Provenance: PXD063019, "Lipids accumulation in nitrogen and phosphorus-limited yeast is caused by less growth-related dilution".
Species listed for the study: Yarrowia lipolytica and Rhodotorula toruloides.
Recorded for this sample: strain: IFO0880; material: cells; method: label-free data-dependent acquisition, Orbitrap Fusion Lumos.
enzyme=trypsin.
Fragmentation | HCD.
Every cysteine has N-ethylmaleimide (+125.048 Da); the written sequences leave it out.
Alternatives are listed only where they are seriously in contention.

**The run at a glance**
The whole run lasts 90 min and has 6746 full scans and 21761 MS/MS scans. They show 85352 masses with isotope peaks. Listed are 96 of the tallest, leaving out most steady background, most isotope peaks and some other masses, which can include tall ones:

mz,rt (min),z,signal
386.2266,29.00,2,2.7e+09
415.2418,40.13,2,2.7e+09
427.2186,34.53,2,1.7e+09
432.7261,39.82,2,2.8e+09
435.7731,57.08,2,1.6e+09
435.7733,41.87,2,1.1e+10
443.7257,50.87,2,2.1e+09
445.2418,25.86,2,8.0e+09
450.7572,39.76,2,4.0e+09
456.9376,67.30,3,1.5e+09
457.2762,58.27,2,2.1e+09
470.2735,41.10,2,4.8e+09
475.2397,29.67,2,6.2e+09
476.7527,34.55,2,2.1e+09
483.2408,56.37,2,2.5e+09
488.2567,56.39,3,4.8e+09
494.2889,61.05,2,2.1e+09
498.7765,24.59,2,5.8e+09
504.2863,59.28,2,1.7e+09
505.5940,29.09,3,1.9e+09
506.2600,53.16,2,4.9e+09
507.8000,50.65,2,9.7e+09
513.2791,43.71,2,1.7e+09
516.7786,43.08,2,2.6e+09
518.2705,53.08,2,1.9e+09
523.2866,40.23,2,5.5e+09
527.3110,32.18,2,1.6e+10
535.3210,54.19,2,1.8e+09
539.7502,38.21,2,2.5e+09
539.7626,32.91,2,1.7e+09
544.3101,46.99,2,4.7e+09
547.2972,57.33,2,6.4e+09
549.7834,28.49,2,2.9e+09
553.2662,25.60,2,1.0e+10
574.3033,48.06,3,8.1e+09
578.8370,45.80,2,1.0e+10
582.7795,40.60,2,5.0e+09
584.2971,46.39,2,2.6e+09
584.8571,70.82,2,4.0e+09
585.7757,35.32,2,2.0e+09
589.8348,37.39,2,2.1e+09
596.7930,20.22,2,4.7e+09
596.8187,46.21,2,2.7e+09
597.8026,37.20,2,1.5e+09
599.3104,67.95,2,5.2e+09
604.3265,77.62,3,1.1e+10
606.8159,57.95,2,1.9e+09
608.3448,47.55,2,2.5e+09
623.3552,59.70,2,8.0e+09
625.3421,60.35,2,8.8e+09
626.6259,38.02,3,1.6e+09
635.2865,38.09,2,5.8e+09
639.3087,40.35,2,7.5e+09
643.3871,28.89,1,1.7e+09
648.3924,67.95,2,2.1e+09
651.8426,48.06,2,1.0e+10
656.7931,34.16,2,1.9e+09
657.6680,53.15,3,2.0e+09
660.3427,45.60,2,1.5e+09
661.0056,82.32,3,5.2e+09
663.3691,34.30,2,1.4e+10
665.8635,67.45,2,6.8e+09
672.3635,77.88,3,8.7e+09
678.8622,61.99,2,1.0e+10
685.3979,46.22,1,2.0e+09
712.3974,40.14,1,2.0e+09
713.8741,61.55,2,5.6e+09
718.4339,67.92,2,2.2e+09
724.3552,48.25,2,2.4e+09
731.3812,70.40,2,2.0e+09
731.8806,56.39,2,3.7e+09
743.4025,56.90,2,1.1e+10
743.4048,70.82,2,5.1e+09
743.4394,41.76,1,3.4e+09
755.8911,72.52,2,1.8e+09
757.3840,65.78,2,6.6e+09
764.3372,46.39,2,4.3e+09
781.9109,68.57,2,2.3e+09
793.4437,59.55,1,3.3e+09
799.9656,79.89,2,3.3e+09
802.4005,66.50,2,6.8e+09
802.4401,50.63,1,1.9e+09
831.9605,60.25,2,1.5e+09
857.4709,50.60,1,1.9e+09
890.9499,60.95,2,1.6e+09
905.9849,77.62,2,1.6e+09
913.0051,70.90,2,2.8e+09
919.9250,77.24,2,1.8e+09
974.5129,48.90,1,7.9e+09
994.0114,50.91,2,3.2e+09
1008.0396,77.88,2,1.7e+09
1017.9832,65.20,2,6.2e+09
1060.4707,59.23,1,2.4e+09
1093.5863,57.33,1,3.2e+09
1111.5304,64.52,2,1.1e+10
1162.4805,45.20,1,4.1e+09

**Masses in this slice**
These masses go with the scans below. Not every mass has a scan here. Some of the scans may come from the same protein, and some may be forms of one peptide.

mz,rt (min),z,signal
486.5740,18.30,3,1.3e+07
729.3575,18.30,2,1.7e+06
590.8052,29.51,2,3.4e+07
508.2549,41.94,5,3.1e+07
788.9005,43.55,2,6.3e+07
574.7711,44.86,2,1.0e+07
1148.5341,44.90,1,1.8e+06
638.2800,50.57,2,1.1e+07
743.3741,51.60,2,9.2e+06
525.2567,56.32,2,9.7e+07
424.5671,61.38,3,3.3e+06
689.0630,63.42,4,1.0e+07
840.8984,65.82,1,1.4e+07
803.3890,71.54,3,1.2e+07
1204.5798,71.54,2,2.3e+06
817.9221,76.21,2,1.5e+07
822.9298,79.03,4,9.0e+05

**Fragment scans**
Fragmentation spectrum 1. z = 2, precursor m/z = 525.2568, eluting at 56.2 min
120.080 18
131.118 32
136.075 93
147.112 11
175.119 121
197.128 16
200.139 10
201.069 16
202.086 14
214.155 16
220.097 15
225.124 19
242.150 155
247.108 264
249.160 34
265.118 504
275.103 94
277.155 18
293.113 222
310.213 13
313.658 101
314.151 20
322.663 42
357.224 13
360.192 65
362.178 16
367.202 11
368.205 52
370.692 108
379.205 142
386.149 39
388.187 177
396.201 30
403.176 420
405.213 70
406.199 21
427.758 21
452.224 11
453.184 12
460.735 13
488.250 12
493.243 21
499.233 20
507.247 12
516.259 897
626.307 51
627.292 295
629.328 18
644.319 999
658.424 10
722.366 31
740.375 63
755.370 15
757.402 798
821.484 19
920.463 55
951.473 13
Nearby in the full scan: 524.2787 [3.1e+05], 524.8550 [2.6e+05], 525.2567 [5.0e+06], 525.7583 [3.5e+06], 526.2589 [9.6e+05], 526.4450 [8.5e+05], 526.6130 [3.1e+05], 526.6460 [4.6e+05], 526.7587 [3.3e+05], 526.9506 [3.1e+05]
Possible identities: {"EYLQICR": "very high"}
Matched peaks: 175.12 [y1] | 403.18 [y2] | 516.26 [y3] | 644.32 [y4] | 322.66 [y4²⁺] | 757.40 [y5] | 379.21 [y5²⁺] | 920.46 [y6] | 460.74 [y6²⁺] | 293.11 [b2] | 406.20 [b3] | 386.15 [y2-NH3] | 499.23 [y3-NH3] | 626.31 [y4-H2O] | 627.29 [y4-NH3] | 314.15 [y4-NH3²⁺] | 740.38 [y5-NH3] | 370.69 [y5-NH3²⁺] | 452.22 [y6-NH3²⁺] | 275.10 [b2-H2O] | 388.19 [b3-H2O] | 629.33 [b5-H2O] | 265.12 [a2] | 214.16 [internal-LQ-CO] | 242.15 [internal-LQ] | 249.16 [internal-YL-CO] | 277.16 [internal-YL] | 405.21 [internal-YLQ] | 136.08 [immonium Y]

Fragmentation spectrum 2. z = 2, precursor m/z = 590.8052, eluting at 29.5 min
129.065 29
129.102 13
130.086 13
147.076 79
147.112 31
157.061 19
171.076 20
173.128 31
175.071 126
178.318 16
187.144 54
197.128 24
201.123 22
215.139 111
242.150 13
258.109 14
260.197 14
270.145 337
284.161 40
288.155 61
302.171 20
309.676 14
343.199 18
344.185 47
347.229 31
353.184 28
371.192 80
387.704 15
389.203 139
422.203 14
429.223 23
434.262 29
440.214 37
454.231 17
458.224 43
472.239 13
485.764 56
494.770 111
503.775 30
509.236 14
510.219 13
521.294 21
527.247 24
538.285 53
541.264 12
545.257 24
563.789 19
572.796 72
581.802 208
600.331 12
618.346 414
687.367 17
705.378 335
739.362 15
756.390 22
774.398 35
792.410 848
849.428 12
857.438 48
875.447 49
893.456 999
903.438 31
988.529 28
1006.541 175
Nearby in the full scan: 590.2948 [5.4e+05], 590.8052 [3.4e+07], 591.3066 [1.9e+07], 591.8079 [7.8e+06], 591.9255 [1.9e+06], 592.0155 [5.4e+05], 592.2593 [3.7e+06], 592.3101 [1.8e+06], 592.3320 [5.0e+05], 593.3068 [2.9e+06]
Possible identities: {"SSLTSSPSSSLK": "very high"}
Matched peaks: 147.11 [y1] | 260.20 [y2] | 347.23 [y3] | 434.26 [y4] | 521.29 [y5] | 618.35 [y6] | 309.68 [y6²⁺] | 705.38 [y7] | 792.41 [y8] | 893.46 [y9] | 1006.54 [y10] | 503.78 [y10²⁺] | 175.07 [b2] | 288.16 [b3] | 389.20 [b4] | 129.10 [y1-H2O] | 130.09 [y1-NH3] | 600.33 [y6-H2O] | 687.37 [y7-H2O] | 344.19 [y7-H2O²⁺] | 774.40 [y8-H2O] | 387.70 [y8-H2O²⁺] | 875.45 [y9-H2O] | 988.53 [y10-H2O] | 494.77 [y10-H2O²⁺] | 538.29 [y11-H2O²⁺] | 157.06 [b2-H2O] | 270.15 [b3-H2O] | 371.19 [b4-H2O] | 458.22 [b5-H2O] | 545.26 [b6-H2O] | 147.08 [a2] | 581.80 [prec-H2O²⁺] | 173.13 [internal-SL-CO] | 187.14 [internal-LT-CO] | 197.13 [internal-LT-H2O] | 201.12 [internal-SL] | 215.14 [internal-LT] | 284.16 [internal-SLT-H2O] | 302.17 [internal-SLT] | 472.24 [internal-PSSSL]

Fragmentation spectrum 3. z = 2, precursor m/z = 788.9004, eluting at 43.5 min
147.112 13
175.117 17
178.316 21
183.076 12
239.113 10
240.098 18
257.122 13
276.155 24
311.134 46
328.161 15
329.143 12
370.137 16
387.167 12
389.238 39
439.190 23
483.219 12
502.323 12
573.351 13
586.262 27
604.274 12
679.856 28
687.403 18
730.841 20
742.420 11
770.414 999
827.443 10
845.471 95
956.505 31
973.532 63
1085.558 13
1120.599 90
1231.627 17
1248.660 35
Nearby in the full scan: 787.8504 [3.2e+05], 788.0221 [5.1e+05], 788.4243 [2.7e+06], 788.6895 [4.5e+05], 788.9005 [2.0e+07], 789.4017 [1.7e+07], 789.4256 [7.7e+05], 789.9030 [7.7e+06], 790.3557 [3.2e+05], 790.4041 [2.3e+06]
Possible identities: {"EAQQFQGTNAIIEK": "very high"}
Matched peaks: 147.11 [y1] | 276.16 [y2] | 389.24 [y3] | 502.32 [y4] | 573.35 [y5] | 687.40 [y6] | 845.47 [y8] | 973.53 [y9] | 1120.60 [y10] | 1248.66 [y11] | 329.14 [b3] | 604.27 [b5] | 956.51 [y9-NH3] | 1231.63 [y11-NH3] | 679.86 [y12-H2O²⁺] | 183.08 [b2-H2O] | 311.13 [b3-H2O] | 439.19 [b4-H2O] | 586.26 [b5-H2O] | 328.16 [internal-AQQ]

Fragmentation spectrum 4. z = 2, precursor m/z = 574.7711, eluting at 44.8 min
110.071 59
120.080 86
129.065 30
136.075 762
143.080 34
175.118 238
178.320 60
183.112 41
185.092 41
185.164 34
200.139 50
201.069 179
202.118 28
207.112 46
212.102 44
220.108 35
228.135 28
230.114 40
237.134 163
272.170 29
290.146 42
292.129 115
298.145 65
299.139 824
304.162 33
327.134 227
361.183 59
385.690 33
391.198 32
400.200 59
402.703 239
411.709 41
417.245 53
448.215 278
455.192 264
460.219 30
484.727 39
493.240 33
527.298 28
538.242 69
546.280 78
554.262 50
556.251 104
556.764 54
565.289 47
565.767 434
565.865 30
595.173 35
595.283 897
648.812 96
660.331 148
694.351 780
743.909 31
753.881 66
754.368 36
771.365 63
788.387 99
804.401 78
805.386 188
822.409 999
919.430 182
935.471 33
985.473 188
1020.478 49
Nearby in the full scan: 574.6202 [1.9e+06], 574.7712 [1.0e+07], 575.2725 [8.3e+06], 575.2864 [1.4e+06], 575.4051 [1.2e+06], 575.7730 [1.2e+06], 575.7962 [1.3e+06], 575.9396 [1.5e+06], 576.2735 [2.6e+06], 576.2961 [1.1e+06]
Possible identities: {"YYQVFSADR": "very high"}
Matched peaks: 175.12 [y1] | 290.15 [y2] | 361.18 [y3] | 448.22 [y4] | 595.28 [y5] | 298.15 [y5²⁺] | 694.35 [y6] | 822.41 [y7] | 411.71 [y7²⁺] | 985.47 [y8] | 493.24 [y8²⁺] | 327.13 [b2] | 455.19 [b3] | 554.26 [b4] | 804.40 [y7-H2O] | 805.39 [y7-NH3] | 402.70 [y7-H2O²⁺] | 484.73 [y8-NH3²⁺] | 299.14 [a2] | 565.77 [prec-H2O²⁺] | 200.14 [internal-QV-CO] | 228.14 [internal-QV] | 292.13 [internal-YQ] | 391.20 [internal-YQV] | 120.08 [immonium F] | 136.08 [immonium Y]

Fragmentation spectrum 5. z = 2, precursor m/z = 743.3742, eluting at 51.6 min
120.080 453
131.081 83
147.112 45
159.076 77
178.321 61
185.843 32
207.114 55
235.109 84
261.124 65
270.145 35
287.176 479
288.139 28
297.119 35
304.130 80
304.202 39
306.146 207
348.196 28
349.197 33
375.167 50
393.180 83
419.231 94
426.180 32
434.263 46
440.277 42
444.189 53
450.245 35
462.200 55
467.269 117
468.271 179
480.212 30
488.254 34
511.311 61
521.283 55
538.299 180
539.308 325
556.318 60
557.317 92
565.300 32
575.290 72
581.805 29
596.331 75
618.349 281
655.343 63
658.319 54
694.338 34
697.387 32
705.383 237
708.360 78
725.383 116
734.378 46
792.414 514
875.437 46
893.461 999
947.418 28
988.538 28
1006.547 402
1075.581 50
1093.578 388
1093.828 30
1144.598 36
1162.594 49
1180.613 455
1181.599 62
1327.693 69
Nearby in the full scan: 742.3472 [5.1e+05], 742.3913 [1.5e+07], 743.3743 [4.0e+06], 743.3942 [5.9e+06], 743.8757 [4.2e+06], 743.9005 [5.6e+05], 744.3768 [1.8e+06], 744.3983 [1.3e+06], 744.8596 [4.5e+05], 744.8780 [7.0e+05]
Compared with scan 2, this peptide measures about 305.14 Da heavier. Recurring here: that scan's y1, y4, y6, y7, y8, y9 and y10. Shifted by that mass: that scan's b2 to 480.21 (b5 here), b4 to 694.34 (b7 here).
Possible identities: {"SAFSSLTSSPSSSLK": "very high"}
Matched peaks: 147.11 [y1] | 434.26 [y4] | 618.35 [y6] | 705.38 [y7] | 792.41 [y8] | 893.46 [y9] | 1006.55 [y10] | 1093.58 [y11] | 1180.61 [y12] | 1327.69 [y13] | 159.08 [b2] | 306.15 [b3] | 393.18 [b4] | 480.21 [b5] | 694.34 [b7] | 988.54 [y10-H2O] | 1075.58 [y11-H2O] | 1162.59 [y12-H2O] | 581.81 [y12-H2O²⁺] | 655.34 [y13-H2O²⁺] | 288.14 [b3-H2O] | 375.17 [b4-H2O] | 462.20 [b5-H2O] | 575.29 [b6-H2O] | 131.08 [a2] | 734.38 [prec-H2O²⁺] | 207.11 [internal-FS-CO] | 235.11 [internal-FS] | 120.08 [immonium F]

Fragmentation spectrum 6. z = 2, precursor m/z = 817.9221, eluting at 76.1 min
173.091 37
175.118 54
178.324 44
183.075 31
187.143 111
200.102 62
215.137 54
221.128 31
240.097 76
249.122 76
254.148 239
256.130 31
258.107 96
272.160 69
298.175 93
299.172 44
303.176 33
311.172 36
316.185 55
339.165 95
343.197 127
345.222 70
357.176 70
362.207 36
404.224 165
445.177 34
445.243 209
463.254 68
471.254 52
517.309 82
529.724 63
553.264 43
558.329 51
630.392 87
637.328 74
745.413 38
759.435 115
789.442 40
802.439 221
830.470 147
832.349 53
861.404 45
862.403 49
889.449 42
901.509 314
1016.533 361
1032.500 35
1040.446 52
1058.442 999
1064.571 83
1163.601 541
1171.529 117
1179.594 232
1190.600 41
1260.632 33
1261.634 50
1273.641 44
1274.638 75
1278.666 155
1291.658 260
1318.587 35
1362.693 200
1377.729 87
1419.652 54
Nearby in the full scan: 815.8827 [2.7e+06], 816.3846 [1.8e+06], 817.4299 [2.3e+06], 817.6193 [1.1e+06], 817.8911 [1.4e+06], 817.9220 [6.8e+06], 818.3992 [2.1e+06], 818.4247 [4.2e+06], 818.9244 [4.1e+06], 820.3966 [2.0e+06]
Possible identities: {"EQVVDYVGATIDGLR": "very high"}
Matched peaks: 175.12 [y1] | 345.22 [y3] | 745.41 [y7] | 802.44 [y8] | 901.51 [y9] | 1064.57 [y10] | 1179.59 [y11] | 1278.67 [y12] | 1377.73 [y13] | 258.11 [b2] | 357.18 [b3] | 1261.63 [y12-NH3] | 240.10 [b2-H2O] | 339.17 [b3-H2O] | 553.26 [b5-H2O] | 343.20 [internal-GATI]

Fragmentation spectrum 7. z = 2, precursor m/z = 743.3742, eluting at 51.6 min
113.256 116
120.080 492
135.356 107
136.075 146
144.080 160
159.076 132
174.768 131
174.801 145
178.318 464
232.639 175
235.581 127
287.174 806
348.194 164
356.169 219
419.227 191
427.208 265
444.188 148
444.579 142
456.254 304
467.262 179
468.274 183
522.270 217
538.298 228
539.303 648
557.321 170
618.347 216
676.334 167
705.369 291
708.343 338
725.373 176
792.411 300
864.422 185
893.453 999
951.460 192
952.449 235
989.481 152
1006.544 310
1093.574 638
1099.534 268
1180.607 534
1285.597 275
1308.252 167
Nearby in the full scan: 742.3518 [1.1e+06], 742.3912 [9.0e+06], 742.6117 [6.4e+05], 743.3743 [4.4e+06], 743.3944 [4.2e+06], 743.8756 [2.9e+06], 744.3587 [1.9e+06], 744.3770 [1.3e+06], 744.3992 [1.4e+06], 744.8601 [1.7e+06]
Same precursor as scan 5 and at about the same time. Recurring here: scan 5's b2, y6, y8, y9, y10, y11 and y12.
Possible identities: {"SAFSSLTSSPSSSLK": "very high"}
Matched peaks: 618.35 [y6] | 792.41 [y8] | 893.45 [y9] | 1006.54 [y10] | 1093.57 [y11] | 1180.61 [y12] | 159.08 [b2] | 676.33 [b7-H2O] | 120.08 [immonium F]

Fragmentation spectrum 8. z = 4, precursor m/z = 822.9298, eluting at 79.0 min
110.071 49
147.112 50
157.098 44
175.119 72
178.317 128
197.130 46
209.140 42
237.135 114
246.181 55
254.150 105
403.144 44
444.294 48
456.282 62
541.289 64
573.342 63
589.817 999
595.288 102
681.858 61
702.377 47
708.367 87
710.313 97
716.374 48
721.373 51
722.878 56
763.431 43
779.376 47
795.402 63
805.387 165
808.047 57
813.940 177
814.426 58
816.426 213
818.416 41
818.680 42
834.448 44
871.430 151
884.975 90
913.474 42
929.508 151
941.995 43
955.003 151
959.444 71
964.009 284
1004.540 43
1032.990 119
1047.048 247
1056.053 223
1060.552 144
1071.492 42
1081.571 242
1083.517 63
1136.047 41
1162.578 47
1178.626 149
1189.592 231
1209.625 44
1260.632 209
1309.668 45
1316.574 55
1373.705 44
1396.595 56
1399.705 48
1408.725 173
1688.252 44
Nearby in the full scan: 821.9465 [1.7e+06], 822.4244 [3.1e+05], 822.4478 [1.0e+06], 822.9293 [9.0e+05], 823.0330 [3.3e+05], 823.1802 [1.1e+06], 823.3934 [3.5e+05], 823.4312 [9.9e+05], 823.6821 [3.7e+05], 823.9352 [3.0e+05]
Possible identities: {"ASPHSQLLGIATVHLQDGTPSPPLYLYAGER": "high"}
Matched peaks: 175.12 [y1] | 595.29 [y5] | 708.37 [y6] | 871.43 [y7] | 1081.57 [y9] | 541.29 [y9²⁺] | 1178.63 [y10] | 589.82 [y10²⁺] | 681.86 [y12²⁺] | 818.42 [y15²⁺] | 721.37 [b7] | 834.45 [b8] | 1004.54 [b10] | 763.43 [b15²⁺] | 884.98 [b17²⁺] | 913.47 [b18²⁺] | 964.01 [b19²⁺] | 1056.05 [b21²⁺] | 1209.63 [b24²⁺] | 816.43 [b8-H2O] | 955.00 [b19-H2O²⁺] | 1047.05 [b21-H2O²⁺] | 818.68 [prec-NH3⁴⁺] | 209.14 [internal-VH-CO] | 237.14 [internal-VH] | 110.07 [immonium H]

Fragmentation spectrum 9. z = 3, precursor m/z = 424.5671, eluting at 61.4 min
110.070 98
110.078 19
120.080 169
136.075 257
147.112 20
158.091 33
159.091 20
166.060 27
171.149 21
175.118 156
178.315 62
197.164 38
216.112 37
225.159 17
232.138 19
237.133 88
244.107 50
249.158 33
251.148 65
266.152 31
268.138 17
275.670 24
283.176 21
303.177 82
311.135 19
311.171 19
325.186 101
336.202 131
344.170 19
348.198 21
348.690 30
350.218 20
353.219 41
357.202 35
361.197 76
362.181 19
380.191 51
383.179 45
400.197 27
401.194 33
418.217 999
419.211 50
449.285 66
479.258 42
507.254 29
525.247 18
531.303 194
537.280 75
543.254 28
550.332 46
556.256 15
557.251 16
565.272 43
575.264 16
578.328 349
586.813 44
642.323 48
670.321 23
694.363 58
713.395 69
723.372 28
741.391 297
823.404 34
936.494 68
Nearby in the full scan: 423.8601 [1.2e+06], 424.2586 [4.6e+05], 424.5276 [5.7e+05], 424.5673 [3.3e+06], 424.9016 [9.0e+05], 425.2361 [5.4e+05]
Possible identities: {"VVHLEYLGWR": "very high"}
Matched peaks: 175.12 [y1] | 361.20 [y2] | 418.22 [y3] | 531.30 [y4] | 266.15 [y4²⁺] | 694.36 [y5] | 823.40 [y6] | 936.49 [y7] | 537.28 [y8²⁺] | 586.81 [y9²⁺] | 336.20 [b3] | 449.29 [b4] | 578.33 [b5] | 741.39 [b6] | 158.09 [y1-NH3] | 344.17 [y2-NH3] | 401.19 [y3-NH3] | 723.37 [b6-H2O] | 171.15 [a2] | 550.33 [a5] | 713.40 [a6] | 216.11 [internal-GW-CO] | 237.13 [internal-VH] | 244.11 [internal-GW] | 251.15 [internal-HL] | 350.22 [internal-VHL] | 362.18 [internal-HLE-H2O] | 380.19 [internal-HLE] | 479.26 [internal-VHLE] | 543.25 [internal-HLEY] | 110.07 [immonium H] | 136.08 [immonium Y] | 159.09 [immonium W]

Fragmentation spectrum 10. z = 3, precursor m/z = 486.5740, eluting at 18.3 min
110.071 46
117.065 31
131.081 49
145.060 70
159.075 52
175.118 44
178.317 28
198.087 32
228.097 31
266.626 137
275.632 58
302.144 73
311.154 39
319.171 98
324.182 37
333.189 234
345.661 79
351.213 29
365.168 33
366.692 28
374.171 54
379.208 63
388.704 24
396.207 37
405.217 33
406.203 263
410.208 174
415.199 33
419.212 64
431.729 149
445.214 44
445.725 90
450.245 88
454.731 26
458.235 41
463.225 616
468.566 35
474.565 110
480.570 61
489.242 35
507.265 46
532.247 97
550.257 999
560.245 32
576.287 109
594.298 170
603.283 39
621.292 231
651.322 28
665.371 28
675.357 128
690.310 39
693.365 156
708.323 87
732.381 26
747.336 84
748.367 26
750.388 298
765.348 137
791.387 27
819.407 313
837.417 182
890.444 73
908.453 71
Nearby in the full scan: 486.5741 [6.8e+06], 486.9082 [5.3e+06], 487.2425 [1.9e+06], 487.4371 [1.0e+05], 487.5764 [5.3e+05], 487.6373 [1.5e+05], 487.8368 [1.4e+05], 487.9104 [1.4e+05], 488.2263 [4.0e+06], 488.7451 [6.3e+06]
Possible identities: {"AGLHAGSVGSASGSGSR": "very high"}
Matched peaks: 175.12 [y1] | 319.17 [y3] | 406.20 [y4] | 463.23 [y5] | 550.26 [y6] | 275.63 [y6²⁺] | 621.29 [y7] | 311.15 [y7²⁺] | 708.32 [y8] | 765.35 [y9] | 379.21 [b4] | 450.25 [b5] | 507.27 [b6] | 594.30 [b7] | 693.37 [b8] | 750.39 [b9] | 837.42 [b10] | 419.21 [b10²⁺] | 908.45 [b11] | 454.73 [b11²⁺] | 302.14 [y3-NH3] | 445.21 [y5-H2O] | 532.25 [y6-H2O] | 266.63 [y6-H2O²⁺] | 603.28 [y7-H2O] | 690.31 [y8-H2O] | 345.66 [y8-H2O²⁺] | 747.34 [y9-H2O] | 374.17 [y9-H2O²⁺] | 576.29 [b7-H2O] | 675.36 [b8-H2O] | 732.38 [b9-H2O] | 366.69 [b9-H2O²⁺] | 819.41 [b10-H2O] | 410.21 [b10-H2O²⁺] | 890.44 [b11-H2O] | 445.73 [b11-H2O²⁺] | 489.24 [b12-H2O²⁺] | 351.21 [a4] | 665.37 [a8] | 480.57 [prec-H2O³⁺] | 117.07 [internal-GS-CO] | 131.08 [internal-SA-CO] | 145.06 [internal-GS] | 159.08 [internal-SA] | 110.07 [immonium H]

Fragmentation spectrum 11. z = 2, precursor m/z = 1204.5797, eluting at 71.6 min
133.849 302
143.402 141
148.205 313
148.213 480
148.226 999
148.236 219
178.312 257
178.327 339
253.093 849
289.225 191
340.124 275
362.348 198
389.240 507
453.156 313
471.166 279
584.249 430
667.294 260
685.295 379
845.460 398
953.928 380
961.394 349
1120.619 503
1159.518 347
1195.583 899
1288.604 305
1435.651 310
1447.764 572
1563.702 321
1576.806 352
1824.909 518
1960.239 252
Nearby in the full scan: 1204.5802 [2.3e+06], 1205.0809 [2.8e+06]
Relative to scan 3, this peptide measures about 831.36 Da heavier. Shared peaks include that scan's y3, y8 and y10. Shifted by that mass: scan 3's b5 to 1435.65 (b12 here).
Possible identities: {"DHSMLTFEAQQFQGTNAIIEK": "very high"}
Matched peaks: 389.24 [y3] | 845.46 [y8] | 1120.62 [y10] | 1447.76 [y13] | 1576.81 [y14] | 1824.91 [y16] | 253.09 [b2] | 340.12 [b3] | 471.17 [b4] | 584.25 [b5] | 685.30 [b6] | 961.39 [b8] | 1435.65 [b12] | 1563.70 [b13] | 953.93 [b17²⁺] | 453.16 [b4-H2O] | 667.29 [b6-H2O] | 1195.58 [prec-H2O²⁺]

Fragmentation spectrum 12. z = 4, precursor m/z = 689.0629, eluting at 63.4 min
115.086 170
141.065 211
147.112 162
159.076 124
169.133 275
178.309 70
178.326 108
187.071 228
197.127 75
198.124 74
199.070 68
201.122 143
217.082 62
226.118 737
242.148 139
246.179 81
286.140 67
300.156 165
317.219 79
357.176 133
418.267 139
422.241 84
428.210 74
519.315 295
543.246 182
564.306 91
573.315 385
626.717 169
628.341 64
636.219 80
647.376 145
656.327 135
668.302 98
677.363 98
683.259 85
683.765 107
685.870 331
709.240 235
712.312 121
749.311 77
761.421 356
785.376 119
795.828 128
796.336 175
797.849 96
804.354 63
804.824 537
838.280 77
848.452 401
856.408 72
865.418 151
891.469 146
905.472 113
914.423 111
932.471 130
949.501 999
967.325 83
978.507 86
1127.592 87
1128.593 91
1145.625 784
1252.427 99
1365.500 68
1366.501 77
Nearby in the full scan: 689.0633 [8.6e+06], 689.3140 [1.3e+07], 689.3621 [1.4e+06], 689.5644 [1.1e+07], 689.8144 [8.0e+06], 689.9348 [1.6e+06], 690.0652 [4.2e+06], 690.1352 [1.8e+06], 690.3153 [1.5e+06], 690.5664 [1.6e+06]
Possible identities: none found

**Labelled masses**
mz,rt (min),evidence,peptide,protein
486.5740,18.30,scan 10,AGLHAGSVGSASGSGSR,Proteophosphoglycan ppg4 (A0A0K3CKL2)
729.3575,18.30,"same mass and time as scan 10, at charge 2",AGLHAGSVGSASGSGSR,Proteophosphoglycan ppg4 (A0A0K3CKL2)
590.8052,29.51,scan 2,SSLTSSPSSSLK,Folylpolyglutamate synthase (A0A2T0A8V6)
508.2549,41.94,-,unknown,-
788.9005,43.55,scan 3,EAQQFQGTNAIIEK,Nuclear transport factor 2 (A0A061B070)
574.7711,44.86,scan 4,YYQVFSADR,Nuclear transport factor 2 (A0A061B070)
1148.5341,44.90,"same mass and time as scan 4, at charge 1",YYQVFSADR,Nuclear transport factor 2 (A0A061B070)
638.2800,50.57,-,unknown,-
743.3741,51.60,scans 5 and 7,SAFSSLTSSPSSSLK,Folylpolyglutamate synthase (A0A2T0A8V6)
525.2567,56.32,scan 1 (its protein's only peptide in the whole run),EYLQICR,Protein transporter Sec61 subunit gamma (A0A061B1J7) (rests on one peptide)
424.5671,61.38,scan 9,VVHLEYLGWR,BY PROTMAP: gi|472588453|gb|EMS25925.1| protein tyrosine phosphatase [Rhodosporidium toruloides NP11] gi|647396245|emb|CDR38269.1| RHTO0S03e07206g1_1 [Rhodosporidium toruloides] (A0A0K3C7A3)
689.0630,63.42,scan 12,unknown,-
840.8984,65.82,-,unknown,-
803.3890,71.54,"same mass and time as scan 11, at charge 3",DHSMLTFEAQQFQGTNAIIEK,Nuclear transport factor 2 (A0A061B070)
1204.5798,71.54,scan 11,DHSMLTFEAQQFQGTNAIIEK,Nuclear transport factor 2 (A0A061B070)
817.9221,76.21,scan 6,EQVVDYVGATIDGLR,BY PROTMAP: gi|472588453|gb|EMS25925.1| protein tyrosine phosphatase [Rhodosporidium toruloides NP11] gi|647396245|emb|CDR38269.1| RHTO0S03e07206g1_1 [Rhodosporidium toruloides] (A0A0K3C7A3)
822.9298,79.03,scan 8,ASPHSQLLGIATVHLQDGTPSPPLYLYAGER,Proteophosphoglycan ppg4 (A0A0K3CKL2)

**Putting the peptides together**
- Scans 2, 5 and 7: 2 peptides of Folylpolyglutamate synthase (AAT19DRAFT_14803, A0A2T0A8V6). These scans cover residues 483-497 of its 548 residues.
- Scans 3, 4 and 11: 3 peptides of Nuclear transport factor 2 (FGENESH: predicted gene_7.145, A0A061B070). These scans cover residues 15-23 and 32-52 of its 124 residues.
- Scans 6 and 9: 2 peptides of BY PROTMAP: gi|472588453|gb|EMS25925.1| protein tyrosine phosphatase [Rhodosporidium toruloides NP11] gi|647396245|emb|CDR38269.1| RHTO0S03e07206g1_1 [Rhodosporidium toruloides] (FGENESH: predicted gene_1.569, A0A0K3C7A3). These scans cover residues 244-253 and 353-367 of its 396 residues.
- Scans 8 and 10: 2 peptides of Proteophosphoglycan ppg4 (FGENESH: predicted gene_10.181, A0A0K3CKL2). These scans cover residues 381-397 and 786-816 of its 1353 residues.